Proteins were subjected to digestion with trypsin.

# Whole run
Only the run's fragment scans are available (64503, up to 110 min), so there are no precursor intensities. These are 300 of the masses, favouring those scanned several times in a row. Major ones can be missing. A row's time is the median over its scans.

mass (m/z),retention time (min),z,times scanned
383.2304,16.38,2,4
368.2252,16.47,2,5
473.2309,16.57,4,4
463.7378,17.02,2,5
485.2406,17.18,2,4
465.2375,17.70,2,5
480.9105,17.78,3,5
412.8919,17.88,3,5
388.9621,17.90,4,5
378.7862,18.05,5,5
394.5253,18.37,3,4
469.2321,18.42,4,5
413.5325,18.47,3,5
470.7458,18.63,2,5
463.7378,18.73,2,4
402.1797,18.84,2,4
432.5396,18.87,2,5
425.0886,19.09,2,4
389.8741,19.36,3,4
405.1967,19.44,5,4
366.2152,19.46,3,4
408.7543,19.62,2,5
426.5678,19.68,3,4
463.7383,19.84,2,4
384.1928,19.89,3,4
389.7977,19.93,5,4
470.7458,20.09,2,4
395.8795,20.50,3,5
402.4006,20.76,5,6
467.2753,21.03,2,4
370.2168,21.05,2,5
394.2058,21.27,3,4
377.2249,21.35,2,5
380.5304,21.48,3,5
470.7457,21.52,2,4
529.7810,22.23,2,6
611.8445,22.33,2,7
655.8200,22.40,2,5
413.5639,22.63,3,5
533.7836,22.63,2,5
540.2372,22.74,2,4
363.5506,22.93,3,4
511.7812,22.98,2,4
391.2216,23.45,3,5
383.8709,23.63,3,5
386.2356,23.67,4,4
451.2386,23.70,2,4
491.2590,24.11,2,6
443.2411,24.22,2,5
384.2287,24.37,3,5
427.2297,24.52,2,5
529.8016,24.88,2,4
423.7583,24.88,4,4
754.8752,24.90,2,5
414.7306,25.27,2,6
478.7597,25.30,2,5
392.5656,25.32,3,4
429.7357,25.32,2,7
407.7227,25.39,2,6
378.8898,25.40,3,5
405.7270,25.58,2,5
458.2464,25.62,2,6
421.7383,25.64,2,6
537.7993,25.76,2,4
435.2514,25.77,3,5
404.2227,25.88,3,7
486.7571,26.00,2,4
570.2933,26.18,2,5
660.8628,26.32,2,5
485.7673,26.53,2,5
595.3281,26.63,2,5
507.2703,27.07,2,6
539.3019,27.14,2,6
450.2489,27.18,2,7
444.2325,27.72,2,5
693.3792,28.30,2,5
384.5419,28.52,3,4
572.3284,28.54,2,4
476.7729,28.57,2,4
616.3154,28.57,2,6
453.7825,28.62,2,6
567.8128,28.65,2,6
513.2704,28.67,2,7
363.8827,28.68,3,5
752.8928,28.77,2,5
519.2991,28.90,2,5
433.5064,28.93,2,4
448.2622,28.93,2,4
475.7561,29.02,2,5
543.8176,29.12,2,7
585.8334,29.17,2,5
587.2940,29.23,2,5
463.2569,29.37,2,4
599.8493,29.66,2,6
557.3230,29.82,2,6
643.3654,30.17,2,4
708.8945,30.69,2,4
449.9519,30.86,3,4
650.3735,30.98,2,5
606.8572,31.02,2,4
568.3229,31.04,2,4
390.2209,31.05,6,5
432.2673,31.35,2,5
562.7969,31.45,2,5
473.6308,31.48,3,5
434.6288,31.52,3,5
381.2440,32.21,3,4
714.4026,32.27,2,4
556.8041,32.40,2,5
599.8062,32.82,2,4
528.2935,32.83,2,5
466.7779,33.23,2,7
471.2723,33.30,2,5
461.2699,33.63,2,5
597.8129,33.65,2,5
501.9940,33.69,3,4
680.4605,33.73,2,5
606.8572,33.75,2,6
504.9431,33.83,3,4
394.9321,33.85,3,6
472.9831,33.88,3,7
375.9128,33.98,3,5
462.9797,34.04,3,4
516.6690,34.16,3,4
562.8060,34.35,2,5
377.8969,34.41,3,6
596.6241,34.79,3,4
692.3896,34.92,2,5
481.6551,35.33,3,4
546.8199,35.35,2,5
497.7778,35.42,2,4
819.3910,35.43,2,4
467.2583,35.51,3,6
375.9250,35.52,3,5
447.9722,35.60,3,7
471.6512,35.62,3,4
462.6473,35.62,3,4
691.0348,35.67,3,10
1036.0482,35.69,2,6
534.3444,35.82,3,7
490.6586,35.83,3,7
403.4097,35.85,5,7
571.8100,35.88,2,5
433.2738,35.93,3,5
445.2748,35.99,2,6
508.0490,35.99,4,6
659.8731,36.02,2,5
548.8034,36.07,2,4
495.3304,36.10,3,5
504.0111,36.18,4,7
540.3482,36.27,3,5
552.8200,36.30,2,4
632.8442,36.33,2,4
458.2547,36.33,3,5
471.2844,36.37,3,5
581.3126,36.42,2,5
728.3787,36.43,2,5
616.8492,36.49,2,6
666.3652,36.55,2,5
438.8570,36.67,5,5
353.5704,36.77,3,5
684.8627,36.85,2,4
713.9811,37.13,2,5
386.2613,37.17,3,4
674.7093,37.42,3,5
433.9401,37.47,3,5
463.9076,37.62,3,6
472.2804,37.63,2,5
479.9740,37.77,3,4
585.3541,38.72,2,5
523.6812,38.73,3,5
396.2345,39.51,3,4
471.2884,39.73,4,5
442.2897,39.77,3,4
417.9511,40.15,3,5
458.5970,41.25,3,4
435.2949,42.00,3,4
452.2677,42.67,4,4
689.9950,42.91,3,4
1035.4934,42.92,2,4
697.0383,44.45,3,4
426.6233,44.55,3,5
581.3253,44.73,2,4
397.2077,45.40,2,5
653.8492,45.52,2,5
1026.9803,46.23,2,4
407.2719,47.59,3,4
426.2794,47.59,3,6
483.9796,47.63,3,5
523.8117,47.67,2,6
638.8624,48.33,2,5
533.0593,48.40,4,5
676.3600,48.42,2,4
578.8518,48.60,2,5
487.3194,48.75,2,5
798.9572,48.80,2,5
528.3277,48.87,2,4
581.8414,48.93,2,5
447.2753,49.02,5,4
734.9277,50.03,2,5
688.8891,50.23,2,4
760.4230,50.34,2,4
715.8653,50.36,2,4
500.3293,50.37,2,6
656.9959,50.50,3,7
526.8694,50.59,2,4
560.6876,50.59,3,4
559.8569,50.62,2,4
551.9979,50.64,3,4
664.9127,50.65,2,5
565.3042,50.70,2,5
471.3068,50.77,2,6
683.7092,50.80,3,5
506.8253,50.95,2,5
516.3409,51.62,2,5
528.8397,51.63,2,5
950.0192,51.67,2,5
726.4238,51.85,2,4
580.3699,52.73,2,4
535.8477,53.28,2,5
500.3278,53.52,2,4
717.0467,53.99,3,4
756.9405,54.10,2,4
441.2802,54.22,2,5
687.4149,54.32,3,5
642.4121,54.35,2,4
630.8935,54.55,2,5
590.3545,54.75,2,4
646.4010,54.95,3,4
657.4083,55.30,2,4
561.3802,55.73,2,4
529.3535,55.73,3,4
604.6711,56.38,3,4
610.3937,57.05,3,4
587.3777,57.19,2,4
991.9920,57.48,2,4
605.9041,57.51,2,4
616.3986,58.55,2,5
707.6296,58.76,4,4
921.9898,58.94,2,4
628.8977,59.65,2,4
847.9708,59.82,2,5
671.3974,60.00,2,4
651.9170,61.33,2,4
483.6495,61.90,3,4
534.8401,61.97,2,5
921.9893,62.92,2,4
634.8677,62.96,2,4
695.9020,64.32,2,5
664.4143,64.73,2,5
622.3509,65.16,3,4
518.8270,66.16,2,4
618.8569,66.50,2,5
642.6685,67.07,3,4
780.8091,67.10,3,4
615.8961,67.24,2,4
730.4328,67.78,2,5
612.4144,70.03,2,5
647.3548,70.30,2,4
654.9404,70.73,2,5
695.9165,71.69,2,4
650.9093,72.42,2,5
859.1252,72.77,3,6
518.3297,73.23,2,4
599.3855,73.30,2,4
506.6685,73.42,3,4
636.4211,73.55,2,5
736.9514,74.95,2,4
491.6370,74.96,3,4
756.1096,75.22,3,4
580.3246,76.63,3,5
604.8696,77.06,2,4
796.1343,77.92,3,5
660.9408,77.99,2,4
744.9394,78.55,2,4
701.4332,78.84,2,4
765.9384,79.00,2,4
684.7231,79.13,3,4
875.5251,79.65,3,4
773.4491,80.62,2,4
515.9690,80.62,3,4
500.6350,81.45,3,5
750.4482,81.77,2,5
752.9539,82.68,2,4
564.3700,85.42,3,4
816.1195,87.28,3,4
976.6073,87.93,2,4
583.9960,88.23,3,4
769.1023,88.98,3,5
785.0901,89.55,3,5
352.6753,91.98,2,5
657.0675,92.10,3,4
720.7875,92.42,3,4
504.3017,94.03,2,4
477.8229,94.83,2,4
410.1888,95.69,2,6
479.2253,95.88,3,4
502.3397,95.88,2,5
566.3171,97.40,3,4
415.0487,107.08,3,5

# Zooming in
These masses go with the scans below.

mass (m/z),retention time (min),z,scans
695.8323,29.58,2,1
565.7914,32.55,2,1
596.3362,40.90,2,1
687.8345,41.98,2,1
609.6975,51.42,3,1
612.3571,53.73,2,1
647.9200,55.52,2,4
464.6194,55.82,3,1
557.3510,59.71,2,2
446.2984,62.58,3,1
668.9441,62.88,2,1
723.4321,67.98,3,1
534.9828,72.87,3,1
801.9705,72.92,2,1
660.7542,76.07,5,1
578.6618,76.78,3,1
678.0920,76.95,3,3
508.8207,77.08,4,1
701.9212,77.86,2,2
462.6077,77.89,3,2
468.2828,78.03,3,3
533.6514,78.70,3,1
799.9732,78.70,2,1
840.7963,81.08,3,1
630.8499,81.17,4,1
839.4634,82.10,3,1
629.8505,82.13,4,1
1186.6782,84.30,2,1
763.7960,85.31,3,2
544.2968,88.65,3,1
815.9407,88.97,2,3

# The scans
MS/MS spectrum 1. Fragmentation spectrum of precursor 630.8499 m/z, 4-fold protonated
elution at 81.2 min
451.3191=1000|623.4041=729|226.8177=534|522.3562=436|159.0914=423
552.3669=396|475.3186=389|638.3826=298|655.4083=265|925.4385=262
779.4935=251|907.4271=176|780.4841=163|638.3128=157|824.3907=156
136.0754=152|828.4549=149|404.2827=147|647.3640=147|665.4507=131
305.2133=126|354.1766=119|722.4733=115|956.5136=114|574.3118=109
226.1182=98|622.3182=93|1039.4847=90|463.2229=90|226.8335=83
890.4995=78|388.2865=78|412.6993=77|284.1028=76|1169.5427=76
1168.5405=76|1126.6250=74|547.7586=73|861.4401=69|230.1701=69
Peak identities: imm Y at 136.0754 | imm W at 159.0914 | int(PQ) at 226.1182 | cleaved tag at 305.2133 | int(PQQ) at 354.1766 | b1 at 404.2827 | y1 at 451.3191 | b2 at 475.3186 | y2 at 552.3669 | b3 at 638.3826 | y3 at 665.4507 | y4 at 780.4841 | b4 at 828.4549 | b5 at 956.5136 | b7 at 1126.6250
Best hit: [TMTpro]-VAYW[Trp->Kynurenin]QVAPQQNFDLTK[TMTpro] (fairly high)

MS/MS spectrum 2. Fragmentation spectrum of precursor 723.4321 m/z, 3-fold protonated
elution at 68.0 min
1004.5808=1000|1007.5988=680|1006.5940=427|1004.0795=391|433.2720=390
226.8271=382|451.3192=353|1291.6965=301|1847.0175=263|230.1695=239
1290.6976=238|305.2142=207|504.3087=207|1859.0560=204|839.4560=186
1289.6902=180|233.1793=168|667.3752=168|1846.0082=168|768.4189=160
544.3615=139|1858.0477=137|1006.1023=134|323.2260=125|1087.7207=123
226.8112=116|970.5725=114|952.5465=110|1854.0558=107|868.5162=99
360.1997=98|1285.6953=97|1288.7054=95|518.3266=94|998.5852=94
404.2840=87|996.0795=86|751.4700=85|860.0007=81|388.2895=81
Peak identities: cleaved tag at 305.2142 | b1 at 433.2720 | y1 at 451.3192 | b2 at 504.3087 | y4 2+ at 544.3615 | b3 at 667.3752 | y8 2+ at 751.4700 | b4 at 768.4189 | b5 at 839.4560 | y10-NH3 2+ at 860.0007 | y10 2+ at 868.5162 | b6 at 952.5465 | y4 at 1087.7207 | b9 at 1285.6953
Best hit: [TMTpro]-QAYTALEGFK[TMTpro]K[TMTpro] (high)

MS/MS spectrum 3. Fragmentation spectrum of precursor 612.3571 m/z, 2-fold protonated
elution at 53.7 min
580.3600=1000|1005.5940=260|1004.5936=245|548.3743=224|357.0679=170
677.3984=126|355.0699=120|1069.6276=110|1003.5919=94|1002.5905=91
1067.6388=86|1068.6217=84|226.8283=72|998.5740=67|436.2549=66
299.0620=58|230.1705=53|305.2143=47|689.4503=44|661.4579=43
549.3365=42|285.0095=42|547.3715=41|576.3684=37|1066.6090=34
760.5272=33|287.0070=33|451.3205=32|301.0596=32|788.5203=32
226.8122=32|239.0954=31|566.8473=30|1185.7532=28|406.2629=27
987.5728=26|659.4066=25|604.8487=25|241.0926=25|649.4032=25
Peak identities: cleaved tag at 305.2143 | b1 at 406.2629 | a3 at 548.3743 | b3 at 576.3684 | prec-CH4SO 2+ at 580.3600 | a4 at 661.4579 | b4 at 689.4503 | a5 at 760.5272 | b5 at 788.5203
Best hit: [TMTpro]-TLGIVGM[Oxidation]GR (fairly high)

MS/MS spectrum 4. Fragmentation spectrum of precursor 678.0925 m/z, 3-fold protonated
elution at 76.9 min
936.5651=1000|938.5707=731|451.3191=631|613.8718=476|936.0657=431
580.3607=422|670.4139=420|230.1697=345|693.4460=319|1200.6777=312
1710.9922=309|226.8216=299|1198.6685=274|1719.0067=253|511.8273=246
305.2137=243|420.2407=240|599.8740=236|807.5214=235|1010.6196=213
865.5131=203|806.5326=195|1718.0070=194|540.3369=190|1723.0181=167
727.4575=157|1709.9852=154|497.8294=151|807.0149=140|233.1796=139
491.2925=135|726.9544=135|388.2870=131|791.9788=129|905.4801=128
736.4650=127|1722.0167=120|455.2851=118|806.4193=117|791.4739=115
Peak identities: cleaved tag at 305.2137 | b1 at 420.2407 | y1 at 451.3191 | b3 2+ at 455.2851 | b4 2+ at 511.8273 | b5 2+ at 540.3369 | y2 at 580.3607 | b6 2+ at 613.8718 | b7 2+ at 670.4139 | y3 at 693.4460 | b8 2+ at 726.9544 | b8 2+ isotope at 727.4575 | b9 2+ at 791.4739 | b9 2+ isotope at 791.9788 | y4 at 806.5326 | y9 2+ at 807.0149 | y9 2+ isotope at 807.5214 | y5-NH3 at 936.5651 | y6 at 1010.6196
Best hit: [TMTpro]-DK[TMTpro]GIGFLIEK[TMTpro] (high)

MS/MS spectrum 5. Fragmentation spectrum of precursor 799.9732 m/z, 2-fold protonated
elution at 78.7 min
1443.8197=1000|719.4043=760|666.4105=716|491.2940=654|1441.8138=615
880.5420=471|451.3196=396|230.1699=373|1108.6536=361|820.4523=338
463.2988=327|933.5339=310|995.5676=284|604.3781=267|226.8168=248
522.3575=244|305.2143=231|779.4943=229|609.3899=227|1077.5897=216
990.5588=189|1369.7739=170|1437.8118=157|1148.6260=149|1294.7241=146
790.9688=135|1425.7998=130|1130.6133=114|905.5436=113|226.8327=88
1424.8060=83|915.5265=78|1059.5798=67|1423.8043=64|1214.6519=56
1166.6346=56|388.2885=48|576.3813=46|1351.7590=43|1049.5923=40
Peak identities: cleaved tag at 305.2143 | y1 at 451.3196 | a1 at 463.2988 | b1 at 491.2940 | y2 at 522.3575 | a2 at 576.3813 | b2 at 604.3781 | y3 at 609.3899 | y4 at 666.4105 | b3 at 719.4043 | y5 at 779.4943 | prec-H2O 2+ at 790.9688 | b4 at 820.4523 | y6 at 880.5420 | a5 at 905.5436 | b5-H2O at 915.5265 | b5 at 933.5339 | b6 at 990.5588 | y7 at 995.5676 | a7 at 1049.5923 | b7-H2O at 1059.5798 | b7 at 1077.5897 | y8 at 1108.6536 | b8-H2O at 1130.6133 | b8 at 1148.6260
Best hit: [TMTpro]-WLDTLGSAK[TMTpro] (high)

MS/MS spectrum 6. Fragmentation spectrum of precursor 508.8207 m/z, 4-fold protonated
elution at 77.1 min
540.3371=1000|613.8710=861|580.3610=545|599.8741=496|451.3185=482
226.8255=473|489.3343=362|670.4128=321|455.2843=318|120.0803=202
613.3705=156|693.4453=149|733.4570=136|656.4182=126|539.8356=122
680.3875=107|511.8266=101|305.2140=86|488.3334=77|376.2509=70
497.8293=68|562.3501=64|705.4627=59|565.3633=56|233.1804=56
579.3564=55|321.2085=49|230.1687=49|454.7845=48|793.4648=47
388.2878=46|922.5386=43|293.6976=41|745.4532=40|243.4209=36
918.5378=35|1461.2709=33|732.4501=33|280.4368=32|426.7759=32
Same neutral mass as scan 4, at another charge and at about the same time. Recurring here: that scan's b3 2+, b4 2+, b5 2+, b6 2+, b7 2+, y1, y2 and y3.
Peak identities: imm F at 120.0803 | cleaved tag at 305.2140 | b2 2+ at 426.7759 | y1 at 451.3185 | b3 2+ at 455.2843 | b4 2+ at 511.8266 | b5 2+ at 540.3371 | y7 2+ at 562.3501 | y2 at 580.3610 | b6 2+ at 613.8710 | b7 2+ at 670.4128 | y3 at 693.4453
Best hit: [TMTpro]-DK[TMTpro]GIGFLIEK[TMTpro] (high)

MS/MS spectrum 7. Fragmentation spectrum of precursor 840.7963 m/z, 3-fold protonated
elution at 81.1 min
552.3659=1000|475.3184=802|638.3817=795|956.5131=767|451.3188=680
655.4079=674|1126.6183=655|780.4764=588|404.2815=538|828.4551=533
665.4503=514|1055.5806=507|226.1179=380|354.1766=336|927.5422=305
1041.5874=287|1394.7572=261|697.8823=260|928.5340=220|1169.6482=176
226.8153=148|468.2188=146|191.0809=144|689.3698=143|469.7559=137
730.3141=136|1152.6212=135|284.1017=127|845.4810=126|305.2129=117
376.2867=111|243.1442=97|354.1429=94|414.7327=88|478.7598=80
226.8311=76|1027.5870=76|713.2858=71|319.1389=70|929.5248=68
The same neutral mass as scan 1, at another charge and at about the same time. The peaks in common include scan 1's b3, b4, b5, b7, y1, y2, y3 and y4.
Peak identities: int(PQ) at 226.1179 | cleaved tag at 305.2129 | int(W[Trp->Kynurenin]Q) at 319.1389 | int(YW[Trp->Kynurenin]) at 354.1429 | int(PQQ) at 354.1766 | a1 at 376.2867 | b1 at 404.2815 | y1 at 451.3188 | int(PQQN) at 468.2188 | b2 at 475.3184 | y2 at 552.3659 | b3 at 638.3817 | y3 at 665.4503 | y9-NH3 2+ at 689.3698 | y9 2+ at 697.8823 | int(PQQNFD) at 730.3141 | y4 at 780.4764 | b4 at 828.4551 | y5 at 927.5422 | b5 at 956.5131 | a6 at 1027.5870 | y6 at 1041.5874 | b6 at 1055.5806 | b7 at 1126.6183 | y7-NH3 at 1152.6212 | y7 at 1169.6482 | y9 at 1394.7572
Best hit: [TMTpro]-VAYW[Trp->Kynurenin]QVAPQQNFDLTK[TMTpro] (fairly high)

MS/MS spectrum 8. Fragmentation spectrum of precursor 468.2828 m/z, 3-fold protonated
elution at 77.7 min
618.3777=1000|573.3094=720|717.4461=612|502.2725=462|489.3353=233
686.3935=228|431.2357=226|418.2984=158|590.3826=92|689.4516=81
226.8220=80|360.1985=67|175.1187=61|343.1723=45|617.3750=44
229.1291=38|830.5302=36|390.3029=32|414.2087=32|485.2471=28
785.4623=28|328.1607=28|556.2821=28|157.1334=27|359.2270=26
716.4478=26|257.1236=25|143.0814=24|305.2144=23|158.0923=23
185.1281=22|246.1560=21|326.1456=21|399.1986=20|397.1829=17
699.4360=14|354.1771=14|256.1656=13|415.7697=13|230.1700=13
Peak identities: int(AA) at 143.0814 | int(LA-CO) at 157.1334 | y1-NH3 at 158.0923 | y1 at 175.1187 | int(LA) at 185.1281 | y2-NH3 at 229.1291 | y2 at 246.1560 | int(LAA) at 256.1656 | int(AAN) at 257.1236 | cleaved tag at 305.2144 | int(AAAN) at 328.1607 | y3-NH3 at 343.1723 | y3 at 360.1985 | a1 at 390.3029 | y4-NH3 at 414.2087 | b1 at 418.2984 | y4 at 431.2357 | y5-NH3 at 485.2471 | b2 at 489.3353 | y5 at 502.2725 | y6-NH3 at 556.2821 | y6 at 573.3094 | a3 at 590.3826 | b3 at 618.3777 | y7 at 686.3935 | a4 at 689.4516 | b4-H2O at 699.4360 | b4 at 717.4461 | y8 at 785.4623 | b5 at 830.5302
Best hit: [TMTpro]-LAEVLAAANAR (high)

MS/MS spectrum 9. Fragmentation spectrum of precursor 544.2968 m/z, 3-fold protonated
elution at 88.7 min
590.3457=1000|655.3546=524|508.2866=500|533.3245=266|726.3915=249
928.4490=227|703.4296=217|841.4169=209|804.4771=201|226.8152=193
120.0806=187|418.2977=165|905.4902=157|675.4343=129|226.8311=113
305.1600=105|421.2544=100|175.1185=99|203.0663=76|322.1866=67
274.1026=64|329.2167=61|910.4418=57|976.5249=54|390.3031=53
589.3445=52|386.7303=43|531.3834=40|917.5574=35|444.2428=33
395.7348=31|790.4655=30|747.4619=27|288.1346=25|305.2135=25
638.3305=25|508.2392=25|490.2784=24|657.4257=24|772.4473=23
Peak identities: imm F at 120.0806 | y1 at 175.1185 | int(SD) at 203.0663 | int(SDA) at 274.1026 | y2-NH3 at 305.1600 | cleaved tag at 305.2135 | y2 at 322.1866 | a1 at 390.3031 | b1 at 418.2977 | y3 at 421.2544 | y4-H2O at 490.2784 | y4 at 508.2866 | b2 at 533.3245 | b3 at 590.3457 | y5-NH3 at 638.3305 | y5 at 655.3546 | a4 at 675.4343 | b4 at 703.4296 | y6 at 726.3915 | b5-H2O at 772.4473 | b5 at 790.4655 | y7 at 841.4169 | b6 at 905.4902 | y8-H2O at 910.4418 | y8 at 928.4490 | b7 at 976.5249
Best hit: [TMTpro]-LDGLSDAFSVFR (high)

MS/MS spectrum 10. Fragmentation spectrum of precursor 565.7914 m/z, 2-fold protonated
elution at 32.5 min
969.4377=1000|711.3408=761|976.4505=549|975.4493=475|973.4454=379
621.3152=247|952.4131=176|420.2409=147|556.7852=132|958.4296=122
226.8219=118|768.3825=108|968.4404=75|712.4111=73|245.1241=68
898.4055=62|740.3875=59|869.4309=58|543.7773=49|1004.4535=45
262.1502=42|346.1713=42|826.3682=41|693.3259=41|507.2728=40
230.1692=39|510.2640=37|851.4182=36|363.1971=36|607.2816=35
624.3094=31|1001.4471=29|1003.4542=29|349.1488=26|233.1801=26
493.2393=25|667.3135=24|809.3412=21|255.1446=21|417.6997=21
Peak identities: y2-NH3 at 245.1241 | y2 at 262.1502 | y3-NH3 at 346.1713 | int(SNF) at 349.1488 | y3 at 363.1971 | b1 at 420.2409 | y4-NH3 at 493.2393 | b2 at 507.2728 | y4 at 510.2640 | prec-H2O 2+ at 556.7852 | y5-NH3 at 607.2816 | b3 at 621.3152 | y5 at 624.3094 | y6-H2O at 693.3259 | y6 at 711.3408 | a4 at 740.3875 | b4 at 768.3825 | b5-H2O at 851.4182 | b5 at 869.4309
Best hit: [TMTpro]-DSNFTSR (high)

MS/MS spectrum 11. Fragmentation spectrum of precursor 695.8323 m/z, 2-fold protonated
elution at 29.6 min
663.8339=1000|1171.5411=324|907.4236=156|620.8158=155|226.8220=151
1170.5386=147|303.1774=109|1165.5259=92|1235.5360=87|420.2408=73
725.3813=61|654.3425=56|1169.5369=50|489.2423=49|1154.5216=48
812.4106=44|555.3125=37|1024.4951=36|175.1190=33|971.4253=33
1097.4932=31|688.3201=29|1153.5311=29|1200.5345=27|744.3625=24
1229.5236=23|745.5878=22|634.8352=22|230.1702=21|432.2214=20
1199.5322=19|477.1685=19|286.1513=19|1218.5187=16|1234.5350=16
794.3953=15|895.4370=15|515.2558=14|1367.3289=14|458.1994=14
Peak identities: y1 at 175.1190 | y2-NH3 at 286.1513 | y2 at 303.1774 | b1 at 420.2408 | y3 at 432.2214 | y4-CH4SO at 515.2558 | a2 at 555.3125 | b3 at 654.3425 | prec-CH4SO 2+ at 663.8339 | b4 at 725.3813 | y7-CH4SO at 744.3625 | b5-H2O at 794.3953 | b5 at 812.4106 | y8-CH4SO at 907.4236 | y8 at 971.4253 | b7-CH4SO at 1024.4951 | b8-NH3 at 1199.5322 | b8-NH3 isotope at 1200.5345
Best hit: [TMTpro]-DYAASM[Oxidation]EQR (high)

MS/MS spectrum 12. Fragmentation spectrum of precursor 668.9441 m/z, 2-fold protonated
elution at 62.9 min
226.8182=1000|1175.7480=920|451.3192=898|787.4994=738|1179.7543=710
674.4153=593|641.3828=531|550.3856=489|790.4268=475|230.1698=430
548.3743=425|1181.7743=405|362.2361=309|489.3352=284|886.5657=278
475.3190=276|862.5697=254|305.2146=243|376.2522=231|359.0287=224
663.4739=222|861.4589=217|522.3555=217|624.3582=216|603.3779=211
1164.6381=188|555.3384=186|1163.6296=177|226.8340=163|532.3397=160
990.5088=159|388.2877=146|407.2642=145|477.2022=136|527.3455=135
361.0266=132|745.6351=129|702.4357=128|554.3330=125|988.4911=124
Peak identities: cleaved tag at 305.2146 | b1 at 362.2361 | y1 at 451.3192 | b2 at 475.3190 | b3 at 532.3397 | y2 at 550.3856 | b4 at 603.3779 | y3 at 663.4739 | b5 at 674.4153 | b6 at 787.4994 | y6 at 862.5697 | b7 at 886.5657
Best hit: [TMTpro]-GIGAAIVK[TMTpro] (fairly high)

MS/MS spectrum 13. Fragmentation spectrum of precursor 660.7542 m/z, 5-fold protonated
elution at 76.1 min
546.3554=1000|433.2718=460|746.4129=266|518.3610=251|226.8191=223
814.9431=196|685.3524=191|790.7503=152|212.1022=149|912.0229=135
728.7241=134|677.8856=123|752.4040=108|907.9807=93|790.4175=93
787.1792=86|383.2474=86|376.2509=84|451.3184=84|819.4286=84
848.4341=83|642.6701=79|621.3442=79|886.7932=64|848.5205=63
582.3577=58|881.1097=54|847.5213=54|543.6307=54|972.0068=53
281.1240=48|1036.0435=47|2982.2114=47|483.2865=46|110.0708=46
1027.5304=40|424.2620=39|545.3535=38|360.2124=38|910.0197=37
Peak identities: imm H at 110.0708 | int(PN) at 212.1022 | b1 at 376.2509 | y4 2+ at 383.2474 | b2 at 433.2718 | y6 2+ at 483.2865 | a3 at 518.3610 | y11 3+ at 543.6307 | b3 at 546.3554 | y8 2+ at 621.3442 | y9 2+ at 677.8856 | y15 3+ at 728.7241 | y10 2+ at 746.4129 | y16 3+ at 752.4040 | y17 3+ at 790.4175 | y17 3+ isotope at 790.7503 | y11 2+ at 814.9431 | y18 3+ at 819.4286 | y19 3+ at 848.4341 | y12 2+ at 907.9807 | y13 2+ at 972.0068 | y14 2+ at 1036.0435
Best hit: [TMTpro]-AGLPNSSNALQQWHHLFEAEGTK[TMTpro]R (high)

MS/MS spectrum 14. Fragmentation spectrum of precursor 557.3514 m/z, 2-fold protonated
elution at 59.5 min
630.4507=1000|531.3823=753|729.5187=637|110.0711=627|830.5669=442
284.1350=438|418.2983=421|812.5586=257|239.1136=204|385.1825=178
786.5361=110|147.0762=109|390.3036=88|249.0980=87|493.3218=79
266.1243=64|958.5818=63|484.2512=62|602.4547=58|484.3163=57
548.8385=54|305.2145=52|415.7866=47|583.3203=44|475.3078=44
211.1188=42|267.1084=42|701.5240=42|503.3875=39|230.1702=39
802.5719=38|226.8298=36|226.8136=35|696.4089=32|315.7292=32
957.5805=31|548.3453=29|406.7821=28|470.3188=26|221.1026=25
Peak identities: imm H at 110.0711 | y1 at 147.0762 | int(TH-CO) at 211.1188 | int(TH-H2O) at 221.1026 | int(TH) at 239.1136 | y2-H2O at 266.1243 | y2-NH3 at 267.1084 | y2 at 284.1350 | cleaved tag at 305.2145 | y3 at 385.1825 | a1 at 390.3036 | b1 at 418.2983 | b6-H2O 2+ at 475.3078 | y4 at 484.2512 | b6 2+ at 484.3163 | a2 at 503.3875 | b2 at 531.3823 | prec-H2O 2+ at 548.3453 | prec-NH3 2+ at 548.8385 | y5 at 583.3203 | a3 at 602.4547 | b3 at 630.4507 | y6 at 696.4089 | a4 at 701.5240 | b4 at 729.5187 | a5 at 802.5719 | b5-H2O at 812.5586 | b5 at 830.5669
Best hit: [TMTpro]-LIVVTHQ (high)

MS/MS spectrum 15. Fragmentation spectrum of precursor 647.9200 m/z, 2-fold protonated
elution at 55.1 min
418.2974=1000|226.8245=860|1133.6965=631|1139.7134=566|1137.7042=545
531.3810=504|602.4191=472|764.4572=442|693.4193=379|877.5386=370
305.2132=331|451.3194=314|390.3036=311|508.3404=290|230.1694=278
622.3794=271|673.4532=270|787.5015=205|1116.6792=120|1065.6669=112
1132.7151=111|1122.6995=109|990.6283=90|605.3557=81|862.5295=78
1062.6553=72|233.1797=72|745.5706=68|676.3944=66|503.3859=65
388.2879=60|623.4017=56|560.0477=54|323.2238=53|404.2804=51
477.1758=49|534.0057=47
Peak identities: cleaved tag at 305.2132 | a1 at 390.3036 | b1 at 418.2974 | y1 at 451.3194 | a2 at 503.3859 | y2 at 508.3404 | b2 at 531.3810 | b3 at 602.4191 | y3-NH3 at 605.3557 | y3 at 622.3794 | b4 at 673.4532 | y4-NH3 at 676.3944 | y4 at 693.4193 | y5 at 764.4572 | b5 at 787.5015 | y6 at 877.5386
Best hit: [TMTpro]-LIAANGK[TMTpro] (high)

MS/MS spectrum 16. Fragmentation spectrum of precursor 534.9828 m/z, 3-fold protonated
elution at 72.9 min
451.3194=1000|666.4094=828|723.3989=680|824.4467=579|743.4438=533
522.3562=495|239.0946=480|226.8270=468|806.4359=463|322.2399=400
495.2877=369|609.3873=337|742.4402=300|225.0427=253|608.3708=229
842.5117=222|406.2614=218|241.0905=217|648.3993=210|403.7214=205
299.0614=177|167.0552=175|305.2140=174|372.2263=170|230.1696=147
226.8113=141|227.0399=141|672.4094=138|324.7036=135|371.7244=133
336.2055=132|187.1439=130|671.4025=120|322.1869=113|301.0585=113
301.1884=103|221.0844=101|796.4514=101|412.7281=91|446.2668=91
Compared with scan 5, the neutral mass is about 3.99 Da heavier. Recurring here: scan 5's y1, y2, y3 and y4. Shifted by that mass: scan 5's b1 to 495.2877, b2 to 608.3708, b3 to 723.3989, b4 to 824.4467.
Peak identities: cleaved tag at 305.2140 | y4-H2O 2+ at 324.7036 | y1 at 451.3194 | b1 at 495.2877 | y2 at 522.3562 | b2 at 608.3708 | y3 at 609.3873 | y4-H2O at 648.3993 | y4 at 666.4094 | b3 at 723.3989 | a4 at 796.4514 | b4-H2O at 806.4359 | b4 at 824.4467
Best hit: [TMTpro]-W[Trp->Kynurenin]LDTLGSAK[TMTpro] (fairly high)

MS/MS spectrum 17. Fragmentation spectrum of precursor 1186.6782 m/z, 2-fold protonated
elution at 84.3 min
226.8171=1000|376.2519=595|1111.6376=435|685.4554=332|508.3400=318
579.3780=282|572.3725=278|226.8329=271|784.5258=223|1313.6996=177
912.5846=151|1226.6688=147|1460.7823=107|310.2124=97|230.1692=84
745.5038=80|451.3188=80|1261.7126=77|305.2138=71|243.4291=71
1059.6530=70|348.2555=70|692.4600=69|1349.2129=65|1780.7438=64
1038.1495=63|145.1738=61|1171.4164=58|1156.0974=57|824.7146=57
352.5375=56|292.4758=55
Peak identities: cleaved tag at 305.2138 | int(PVI) at 310.2124 | a1 at 348.2555 | b1 at 376.2519 | y1 at 451.3188 | y2 at 508.3400 | b3 at 572.3725 | y3 at 579.3780 | b4 at 685.4554 | y4 at 692.4600 | b5 at 784.5258 | b6 at 912.5846 | b7 at 1059.6530 | y9 at 1111.6376 | y10 at 1226.6688 | b9 at 1261.7126 | y11 at 1313.6996 | y12 at 1460.7823
Best hit: [TMTpro]-APVIVQFSN[Deamidated]GGASFIAGK[TMTpro] (high)

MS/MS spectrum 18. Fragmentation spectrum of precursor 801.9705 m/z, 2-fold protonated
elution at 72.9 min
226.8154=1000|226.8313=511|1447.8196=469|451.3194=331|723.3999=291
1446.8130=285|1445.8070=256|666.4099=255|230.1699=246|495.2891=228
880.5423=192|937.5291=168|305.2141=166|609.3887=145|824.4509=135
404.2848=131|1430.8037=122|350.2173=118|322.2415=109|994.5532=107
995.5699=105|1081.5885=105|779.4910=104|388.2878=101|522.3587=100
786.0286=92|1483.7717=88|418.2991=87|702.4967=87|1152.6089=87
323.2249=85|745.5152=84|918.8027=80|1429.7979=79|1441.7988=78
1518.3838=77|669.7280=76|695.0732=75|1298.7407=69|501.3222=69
The same neutral mass as scan 16, at another charge and at about the same time. Shared peaks include scan 16's b1, b3, b4, y1, y2, y3 and y4.
Peak identities: cleaved tag at 305.2141 | y1 at 451.3194 | b1 at 495.2891 | y2 at 522.3587 | y3 at 609.3887 | y4 at 666.4099 | b3 at 723.3999 | y5 at 779.4910 | b4 at 824.4509 | y6 at 880.5423 | b5 at 937.5291 | b6 at 994.5532 | y7 at 995.5699 | b7 at 1081.5885
Best hit: [TMTpro]-W[Trp->Kynurenin]LDTLGSAK[TMTpro] (fairly high)

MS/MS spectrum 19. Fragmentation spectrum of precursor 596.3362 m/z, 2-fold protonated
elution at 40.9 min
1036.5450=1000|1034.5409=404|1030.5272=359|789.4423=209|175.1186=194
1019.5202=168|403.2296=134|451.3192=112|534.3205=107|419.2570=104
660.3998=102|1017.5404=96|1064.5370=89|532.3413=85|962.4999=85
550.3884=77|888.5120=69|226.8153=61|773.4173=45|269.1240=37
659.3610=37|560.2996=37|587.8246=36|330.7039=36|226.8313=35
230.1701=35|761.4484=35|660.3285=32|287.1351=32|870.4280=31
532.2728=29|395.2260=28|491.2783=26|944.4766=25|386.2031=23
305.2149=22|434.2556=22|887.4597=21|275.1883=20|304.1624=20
Peak identities: y1 at 175.1186 | y2-NH3 at 287.1351 | y2 at 304.1624 | cleaved tag at 305.2149 | y3-NH3 at 386.2031 | y3 at 403.2296 | b1 at 419.2570 | y4 at 532.2728 | b2 at 532.3413 | prec-NH3 2+ at 587.8246 | y5 at 660.3285 | b3 at 660.3998 | a4 at 761.4484 | y6 at 773.4173 | b4 at 789.4423 | b5 at 888.5120
Best hit: [TMTpro]-NLQEVER (high)

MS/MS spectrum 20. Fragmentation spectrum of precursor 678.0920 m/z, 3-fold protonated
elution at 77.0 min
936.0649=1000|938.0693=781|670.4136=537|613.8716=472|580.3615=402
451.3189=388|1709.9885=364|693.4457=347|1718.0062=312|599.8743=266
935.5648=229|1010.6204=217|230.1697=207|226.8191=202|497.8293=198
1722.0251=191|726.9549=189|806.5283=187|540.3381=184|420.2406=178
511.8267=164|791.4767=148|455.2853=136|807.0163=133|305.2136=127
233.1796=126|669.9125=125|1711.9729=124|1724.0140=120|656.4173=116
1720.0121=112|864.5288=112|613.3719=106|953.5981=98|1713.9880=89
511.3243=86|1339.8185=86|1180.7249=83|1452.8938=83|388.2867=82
Same neutral mass as scan 6, in a different charge state and at about the same time. The peaks in common include scan 6's b3 2+, b4 2+, b5 2+, b6 2+, b7 2+, y1, y2 and y3.
Peak identities: cleaved tag at 305.2136 | b1 at 420.2406 | y1 at 451.3189 | b3 2+ at 455.2853 | b4 2+ at 511.8267 | b5 2+ at 540.3381 | y2 at 580.3615 | b6 2+ at 613.8716 | b7 2+ at 670.4136 | y3 at 693.4457 | b8 2+ at 726.9549 | b9 2+ at 791.4767 | y4 at 806.5283 | y9 2+ at 807.0163 | y5 at 953.5981 | y6 at 1010.6204 | y8 at 1180.7249 | b7 at 1339.8185 | b8 at 1452.8938
Best hit: [TMTpro]-DK[TMTpro]GIGFLIEK[TMTpro] (high)

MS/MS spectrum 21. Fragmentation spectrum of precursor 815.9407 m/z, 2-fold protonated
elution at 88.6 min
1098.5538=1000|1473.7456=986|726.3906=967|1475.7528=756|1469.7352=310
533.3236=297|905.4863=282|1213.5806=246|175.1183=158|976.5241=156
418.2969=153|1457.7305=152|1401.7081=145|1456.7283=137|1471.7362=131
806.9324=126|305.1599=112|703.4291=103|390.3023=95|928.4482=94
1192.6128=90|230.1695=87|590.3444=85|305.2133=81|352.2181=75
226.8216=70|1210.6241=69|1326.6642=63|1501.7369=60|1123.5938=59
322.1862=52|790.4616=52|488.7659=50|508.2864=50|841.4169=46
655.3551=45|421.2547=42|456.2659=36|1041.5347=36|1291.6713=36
The same neutral mass as scan 9, at another charge and at about the same time. Recurring here: that scan's y1, y2, y3, y4, y5, y6, y7 and y8.
Peak identities: y1 at 175.1183 | y2-NH3 at 305.1599 | cleaved tag at 305.2133 | y2 at 322.1862 | a1 at 390.3023 | b1 at 418.2969 | y3 at 421.2547 | y4 at 508.2864 | b2 at 533.3236 | b3 at 590.3444 | y5 at 655.3551 | b4 at 703.4291 | y6 at 726.3906 | b5 at 790.4616 | prec-H2O 2+ at 806.9324 | y7 at 841.4169 | b6 at 905.4863 | y8 at 928.4482 | b7 at 976.5241 | y9 at 1041.5347 | y10 at 1098.5538 | b8 at 1123.5938 | b9-H2O at 1192.6128 | b9 at 1210.6241 | y11 at 1213.5806 | b10-H2O at 1291.6713
Best hit: [TMTpro]-LDGLSDAFSVFR (high)

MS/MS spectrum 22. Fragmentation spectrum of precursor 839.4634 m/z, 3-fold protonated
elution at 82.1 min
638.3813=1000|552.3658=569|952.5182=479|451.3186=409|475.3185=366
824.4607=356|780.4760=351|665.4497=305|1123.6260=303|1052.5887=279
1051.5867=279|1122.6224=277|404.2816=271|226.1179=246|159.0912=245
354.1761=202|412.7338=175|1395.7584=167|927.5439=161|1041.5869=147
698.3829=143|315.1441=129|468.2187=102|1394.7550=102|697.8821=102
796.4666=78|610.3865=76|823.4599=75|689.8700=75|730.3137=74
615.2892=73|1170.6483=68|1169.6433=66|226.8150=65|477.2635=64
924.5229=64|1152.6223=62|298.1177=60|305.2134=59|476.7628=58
Relative to scan 7, this peptide measures about 4.00 Da lighter. Recurring here: that scan's y2, y3, y4, y5, y6, y7, y9 and y9 2+. Moved by the same mass: that scan's b4 to 824.4607, b5 to 952.5182, b6 to 1051.5867, b7 to 1122.6224.
Peak identities: imm W at 159.0912 | int(PQ) at 226.1179 | cleaved tag at 305.2134 | int(WQ) at 315.1441 | int(PQQ) at 354.1761 | b1 at 404.2816 | y1 at 451.3186 | int(PQQN) at 468.2187 | b2 at 475.3185 | y2 at 552.3658 | a3 at 610.3865 | int(PQQNF) at 615.2892 | b3 at 638.3813 | y3 at 665.4497 | y9 2+ at 697.8821 | y9 2+ isotope at 698.3829 | int(PQQNFD) at 730.3137 | y4 at 780.4760 | a4 at 796.4666 | b4 at 824.4607 | a5 at 924.5229 | y5 at 927.5439 | b5 at 952.5182 | y6 at 1041.5869 | b6 at 1051.5867 | b6 isotope at 1052.5887 | b7 at 1122.6224 | b7 isotope at 1123.6260 | y7-NH3 at 1152.6223 | y7 at 1169.6433 | y7 isotope at 1170.6483 | y9 at 1394.7550 | y9 isotope at 1395.7584
Best hit: [TMTpro]-VAYWQVAPQQNFDLTK[TMTpro] (high)

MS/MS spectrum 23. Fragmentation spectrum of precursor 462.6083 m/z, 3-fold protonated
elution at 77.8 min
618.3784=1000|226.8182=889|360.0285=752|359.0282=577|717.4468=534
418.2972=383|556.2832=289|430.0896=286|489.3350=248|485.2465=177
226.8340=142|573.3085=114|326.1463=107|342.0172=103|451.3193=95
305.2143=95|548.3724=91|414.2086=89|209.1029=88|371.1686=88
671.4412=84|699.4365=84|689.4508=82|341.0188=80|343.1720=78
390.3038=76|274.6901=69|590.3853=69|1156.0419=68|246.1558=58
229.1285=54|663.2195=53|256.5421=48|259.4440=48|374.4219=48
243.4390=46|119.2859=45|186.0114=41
Compared with scan 8, this peptide measures about 17.02 Da lighter. The peaks in common include that scan's b1, b2, b3, b4 and y2. Moved by the same mass: that scan's y3 to 343.1720, y4 to 414.2086, y5 to 485.2465, y6 to 556.2832.
Peak identities: y2-NH3 at 229.1285 | y2 at 246.1558 | cleaved tag at 305.2143 | y3-NH3 at 326.1463 | y3 at 343.1720 | a1 at 390.3038 | y4 at 414.2086 | b1 at 418.2972 | y5 at 485.2465 | b2 at 489.3350 | y6 at 556.2832 | a3 at 590.3853 | b3 at 618.3784 | a4 at 689.4508 | b4-H2O at 699.4365 | b4 at 717.4468
Best hit: [TMTpro]-LAEVLAAAN[Ammonia-loss]AR (medium)

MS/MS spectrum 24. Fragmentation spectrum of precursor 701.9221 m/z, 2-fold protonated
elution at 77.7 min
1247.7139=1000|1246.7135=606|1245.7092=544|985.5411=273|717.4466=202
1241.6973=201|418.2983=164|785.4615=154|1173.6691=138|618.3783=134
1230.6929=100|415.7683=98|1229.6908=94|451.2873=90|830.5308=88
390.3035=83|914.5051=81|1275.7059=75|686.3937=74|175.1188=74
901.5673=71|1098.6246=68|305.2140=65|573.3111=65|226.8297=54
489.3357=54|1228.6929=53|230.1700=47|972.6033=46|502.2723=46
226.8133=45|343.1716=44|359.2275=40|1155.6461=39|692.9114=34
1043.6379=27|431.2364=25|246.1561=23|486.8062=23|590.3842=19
The same neutral mass as scan 8, in a different charge state and at about the same time. Shared peaks include scan 8's b5, y1, y2, y4, y5, y6, y7 and y8.
Peak identities: y1 at 175.1188 | y2 at 246.1561 | cleaved tag at 305.2140 | y3-NH3 at 343.1716 | a1 at 390.3035 | b1 at 418.2983 | y4 at 431.2364 | b2 at 489.3357 | y5 at 502.2723 | y6 at 573.3111 | a3 at 590.3842 | b3 at 618.3783 | y7 at 686.3937 | prec-H2O 2+ at 692.9114 | b4 at 717.4466 | y8 at 785.4615 | b5 at 830.5308 | b6 at 901.5673 | y9 at 914.5051 | b7 at 972.6033 | y10 at 985.5411 | b8 at 1043.6379
Best hit: [TMTpro]-LAEVLAAANAR (high)

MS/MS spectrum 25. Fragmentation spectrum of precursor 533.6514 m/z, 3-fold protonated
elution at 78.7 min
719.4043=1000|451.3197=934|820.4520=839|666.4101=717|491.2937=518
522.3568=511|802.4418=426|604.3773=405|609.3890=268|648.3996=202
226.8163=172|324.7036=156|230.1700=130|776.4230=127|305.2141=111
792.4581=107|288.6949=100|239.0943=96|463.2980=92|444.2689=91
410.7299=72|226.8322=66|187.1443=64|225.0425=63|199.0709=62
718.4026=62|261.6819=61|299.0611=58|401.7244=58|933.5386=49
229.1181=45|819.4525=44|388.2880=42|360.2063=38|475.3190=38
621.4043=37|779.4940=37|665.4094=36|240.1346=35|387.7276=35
The same neutral mass as scan 5, at another charge and at about the same time. The peaks in common include scan 5's b3, b4, b5, y1, y2, y3, y4 and y5.
Peak identities: int(LD) at 229.1181 | y2 2+ at 261.6819 | cleaved tag at 305.2141 | y4-H2O 2+ at 324.7036 | y1 at 451.3197 | a1 at 463.2980 | b1 at 491.2937 | y2 at 522.3568 | b2 at 604.3773 | y3 at 609.3890 | y4-H2O at 648.3996 | y4 at 666.4101 | b3 at 719.4043 | y5 at 779.4940 | a4 at 792.4581 | b4-H2O at 802.4418 | b4 at 820.4520 | b5 at 933.5386
Best hit: [TMTpro]-WLDTLGSAK[TMTpro] (high)

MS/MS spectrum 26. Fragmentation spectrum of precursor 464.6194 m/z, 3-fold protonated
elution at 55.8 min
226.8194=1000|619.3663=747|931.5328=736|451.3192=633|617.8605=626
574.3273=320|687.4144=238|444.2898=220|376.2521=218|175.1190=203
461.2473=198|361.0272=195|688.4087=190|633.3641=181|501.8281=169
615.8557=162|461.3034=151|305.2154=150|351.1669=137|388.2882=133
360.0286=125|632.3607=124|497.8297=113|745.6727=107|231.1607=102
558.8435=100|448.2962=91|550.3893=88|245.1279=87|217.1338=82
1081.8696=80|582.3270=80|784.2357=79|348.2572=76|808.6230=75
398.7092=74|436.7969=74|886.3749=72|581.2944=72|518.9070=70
Peak identities: y1 at 175.1190 | b1 2+ at 231.1607 | cleaved tag at 305.2154 | y4 at 461.2473 | b6 2+ at 501.8281 | b7 2+ at 558.8435 | y5 at 574.3273 | y6 at 687.4144 | b3-NH3 at 688.4087 | y8 at 931.5328
Best hit: [TMTpro]-RPFLLANTR (high)

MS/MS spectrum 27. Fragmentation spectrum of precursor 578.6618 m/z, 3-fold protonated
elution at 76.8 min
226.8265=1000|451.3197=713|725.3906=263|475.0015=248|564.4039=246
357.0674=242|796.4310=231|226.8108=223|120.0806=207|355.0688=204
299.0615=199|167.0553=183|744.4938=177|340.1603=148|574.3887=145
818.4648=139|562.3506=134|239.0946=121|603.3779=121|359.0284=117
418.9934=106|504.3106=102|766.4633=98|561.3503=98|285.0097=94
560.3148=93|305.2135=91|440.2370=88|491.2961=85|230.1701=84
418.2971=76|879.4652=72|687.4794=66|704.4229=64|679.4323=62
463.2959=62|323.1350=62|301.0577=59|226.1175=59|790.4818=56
Peak identities: imm F at 120.0806 | cleaved tag at 305.2135 | y1 at 451.3197 | a1 at 463.2959 | b1 at 491.2961 | b2-H2O at 560.3148 | y2 at 564.4039 | y3 at 679.4323 | b3 at 725.3906 | y4 at 766.4633 | b4 at 796.4310 | b5-H2O at 879.4652
Best hit: [TMTpro]-WSFATASDIK[TMTpro] (high)

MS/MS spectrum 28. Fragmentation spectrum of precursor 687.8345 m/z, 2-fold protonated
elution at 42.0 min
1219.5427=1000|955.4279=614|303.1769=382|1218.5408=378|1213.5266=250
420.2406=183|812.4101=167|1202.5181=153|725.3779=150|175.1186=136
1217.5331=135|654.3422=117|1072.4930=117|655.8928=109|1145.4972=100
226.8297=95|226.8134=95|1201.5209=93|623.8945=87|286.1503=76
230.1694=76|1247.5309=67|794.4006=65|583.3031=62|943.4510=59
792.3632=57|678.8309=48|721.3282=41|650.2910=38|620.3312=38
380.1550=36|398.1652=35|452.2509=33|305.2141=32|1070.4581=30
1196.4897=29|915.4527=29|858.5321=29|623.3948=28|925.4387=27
Compared with scan 11, this peptide measures about 16.00 Da lighter. Shared peaks include that scan's b1, b3, b4, b5, y1 and y2. Moved by the same mass: that scan's y8 to 955.4279.
Peak identities: y1 at 175.1186 | y2-NH3 at 286.1503 | y2 at 303.1769 | cleaved tag at 305.2141 | b1 at 420.2406 | b2 at 583.3031 | y5 at 650.2910 | b3 at 654.3422 | prec-H2O 2+ at 678.8309 | y6 at 721.3282 | b4 at 725.3779 | y7 at 792.3632 | b5-H2O at 794.4006 | b5 at 812.4101 | a6 at 915.4527 | b6-H2O at 925.4387 | b6 at 943.4510 | y8 at 955.4279 | b7 at 1072.4930
Best hit: [TMTpro]-DYAASMEQR (high)

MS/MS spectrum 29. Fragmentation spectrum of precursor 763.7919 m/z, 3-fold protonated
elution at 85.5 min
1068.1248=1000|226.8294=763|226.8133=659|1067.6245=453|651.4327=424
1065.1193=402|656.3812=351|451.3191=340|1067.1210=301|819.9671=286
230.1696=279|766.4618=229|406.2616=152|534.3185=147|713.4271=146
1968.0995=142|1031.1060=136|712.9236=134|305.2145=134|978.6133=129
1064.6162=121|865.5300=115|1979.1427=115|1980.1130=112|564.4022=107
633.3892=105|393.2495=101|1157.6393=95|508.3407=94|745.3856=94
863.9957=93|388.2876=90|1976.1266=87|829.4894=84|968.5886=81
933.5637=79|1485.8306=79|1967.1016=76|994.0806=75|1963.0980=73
Peak identities: cleaved tag at 305.2145 | b1 at 406.2616 | y1 at 451.3191 | b2 at 534.3185 | y2 at 564.4022 | b3 at 633.3892 | y3 at 651.4327 | b6 2+ at 656.3812 | b7 2+ at 712.9236 | b7 2+ isotope at 713.4271 | y4 at 766.4618 | b9 2+ at 819.9671 | y5 at 865.5300 | y6 at 978.6133
Best hit: [TMTpro]-TQVMK[TMTpro]DLVDSLK[TMTpro] (high)

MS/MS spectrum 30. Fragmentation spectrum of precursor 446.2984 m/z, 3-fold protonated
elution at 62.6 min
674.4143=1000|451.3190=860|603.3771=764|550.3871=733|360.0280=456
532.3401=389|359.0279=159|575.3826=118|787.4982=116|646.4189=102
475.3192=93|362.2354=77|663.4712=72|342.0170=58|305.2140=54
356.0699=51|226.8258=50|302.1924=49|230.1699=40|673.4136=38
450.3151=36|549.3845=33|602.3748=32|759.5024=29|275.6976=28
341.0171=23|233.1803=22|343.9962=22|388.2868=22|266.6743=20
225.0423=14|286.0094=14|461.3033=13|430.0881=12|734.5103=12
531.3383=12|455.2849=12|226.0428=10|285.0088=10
Same neutral mass as scan 12, in a different charge state and at about the same time. The peaks in common include scan 12's b2, b3, b4, b5, b6, y1, y2 and y3.
Peak identities: y2 2+ at 275.6976 | cleaved tag at 305.2140 | b1 at 362.2354 | y1 at 451.3190 | b2 at 475.3192 | b3 at 532.3401 | y2 at 550.3871 | a4 at 575.3826 | b4 at 603.3771 | a5 at 646.4189 | y3 at 663.4712 | b5 at 674.4143 | y4 at 734.5103 | a6 at 759.5024 | b6 at 787.4982
Best hit: [TMTpro]-GIGAAIVK[TMTpro] (fairly high)

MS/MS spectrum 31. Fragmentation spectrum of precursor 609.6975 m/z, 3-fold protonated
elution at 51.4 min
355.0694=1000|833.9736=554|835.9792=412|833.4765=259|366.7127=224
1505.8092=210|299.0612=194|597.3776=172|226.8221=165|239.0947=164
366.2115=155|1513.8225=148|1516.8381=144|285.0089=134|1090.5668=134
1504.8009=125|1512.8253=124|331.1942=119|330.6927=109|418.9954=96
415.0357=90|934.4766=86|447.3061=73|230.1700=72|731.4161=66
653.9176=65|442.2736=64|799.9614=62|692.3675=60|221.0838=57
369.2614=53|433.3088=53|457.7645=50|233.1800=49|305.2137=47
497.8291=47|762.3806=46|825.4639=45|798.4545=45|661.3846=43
Peak identities: cleaved tag at 305.2137 | b1 2+ at 369.2614 | b3 2+ at 447.3061 | b4 2+ at 497.8291 | b7 2+ at 597.3776 | b8 2+ at 653.9176 | y9 at 934.4766 | y11 at 1090.5668
Best hit: [TMTpro]-K[TMTpro]GVTAAGLQSMR (fairly high)

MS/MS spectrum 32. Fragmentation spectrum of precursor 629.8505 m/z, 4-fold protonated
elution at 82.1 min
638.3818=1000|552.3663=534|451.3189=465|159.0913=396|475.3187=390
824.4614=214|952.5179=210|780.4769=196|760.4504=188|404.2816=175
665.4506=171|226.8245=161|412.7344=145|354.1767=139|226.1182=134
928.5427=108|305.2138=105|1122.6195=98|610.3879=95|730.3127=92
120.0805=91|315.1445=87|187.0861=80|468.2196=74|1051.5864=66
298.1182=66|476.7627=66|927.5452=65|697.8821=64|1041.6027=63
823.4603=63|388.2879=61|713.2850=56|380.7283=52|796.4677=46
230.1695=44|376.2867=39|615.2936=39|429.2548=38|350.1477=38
The same neutral mass as scan 22, in a different charge state and at about the same time. Shared peaks include that scan's b6, b7, y1, y2, y3, y4, y5 and y9 2+.
Peak identities: imm F at 120.0805 | imm W at 159.0913 | int(PQ) at 226.1182 | cleaved tag at 305.2138 | int(WQ) at 315.1445 | int(YW) at 350.1477 | int(PQQ) at 354.1767 | a1 at 376.2867 | b1 at 404.2816 | y1 at 451.3189 | int(PQQN) at 468.2196 | b2 at 475.3187 | y2 at 552.3663 | a3 at 610.3879 | b3 at 638.3818 | y3 at 665.4506 | y9 2+ at 697.8821 | int(PQQNFD) at 730.3127 | y4 at 780.4769 | a4 at 796.4677 | b4 at 824.4614 | y5 at 927.5452 | b5 at 952.5179 | b6 at 1051.5864 | b7 at 1122.6195
Best hit: [TMTpro]-VAYWQVAPQQNFDLTK[TMTpro] (high)

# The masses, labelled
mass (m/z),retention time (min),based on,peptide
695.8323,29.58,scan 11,[TMTpro]-DYAASM[Oxidation]EQR
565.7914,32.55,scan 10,[TMTpro]-DSNFTSR
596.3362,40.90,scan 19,[TMTpro]-NLQEVER
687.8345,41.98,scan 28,[TMTpro]-DYAASMEQR
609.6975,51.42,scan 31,[TMTpro]-K[TMTpro]GVTAAGLQSMR
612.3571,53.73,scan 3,[TMTpro]-TLGIVGM[Oxidation]GR
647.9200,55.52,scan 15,[TMTpro]-LIAANGK[TMTpro]
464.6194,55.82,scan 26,[TMTpro]-RPFLLANTR
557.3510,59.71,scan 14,[TMTpro]-LIVVTHQ
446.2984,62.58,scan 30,[TMTpro]-GIGAAIVK[TMTpro]
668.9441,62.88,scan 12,[TMTpro]-GIGAAIVK[TMTpro]
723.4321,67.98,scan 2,[TMTpro]-QAYTALEGFK[TMTpro]K[TMTpro]
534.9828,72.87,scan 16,[TMTpro]-W[Trp->Kynurenin]LDTLGSAK[TMTpro]
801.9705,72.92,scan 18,[TMTpro]-W[Trp->Kynurenin]LDTLGSAK[TMTpro]
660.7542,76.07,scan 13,[TMTpro]-AGLPNSSNALQQWHHLFEAEGTK[TMTpro]R
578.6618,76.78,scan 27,[TMTpro]-WSFATASDIK[TMTpro]
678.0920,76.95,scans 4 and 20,[TMTpro]-DK[TMTpro]GIGFLIEK[TMTpro]
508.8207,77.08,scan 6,[TMTpro]-DK[TMTpro]GIGFLIEK[TMTpro]
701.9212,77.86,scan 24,[TMTpro]-LAEVLAAANAR
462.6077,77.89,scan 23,[TMTpro]-LAEVLAAAN[Ammonia-loss]AR (uncertain)
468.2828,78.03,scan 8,[TMTpro]-LAEVLAAANAR
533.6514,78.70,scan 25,[TMTpro]-WLDTLGSAK[TMTpro]
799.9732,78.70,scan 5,[TMTpro]-WLDTLGSAK[TMTpro]
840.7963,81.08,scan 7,[TMTpro]-VAYW[Trp->Kynurenin]QVAPQQNFDLTK[TMTpro]
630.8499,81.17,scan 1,[TMTpro]-VAYW[Trp->Kynurenin]QVAPQQNFDLTK[TMTpro]
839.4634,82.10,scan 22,[TMTpro]-VAYWQVAPQQNFDLTK[TMTpro]
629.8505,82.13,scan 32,[TMTpro]-VAYWQVAPQQNFDLTK[TMTpro]
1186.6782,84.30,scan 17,[TMTpro]-APVIVQFSN[Deamidated]GGASFIAGK[TMTpro]
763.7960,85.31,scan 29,[TMTpro]-TQVMK[TMTpro]DLVDSLK[TMTpro]
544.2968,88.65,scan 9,[TMTpro]-LDGLSDAFSVFR
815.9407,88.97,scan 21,[TMTpro]-LDGLSDAFSVFR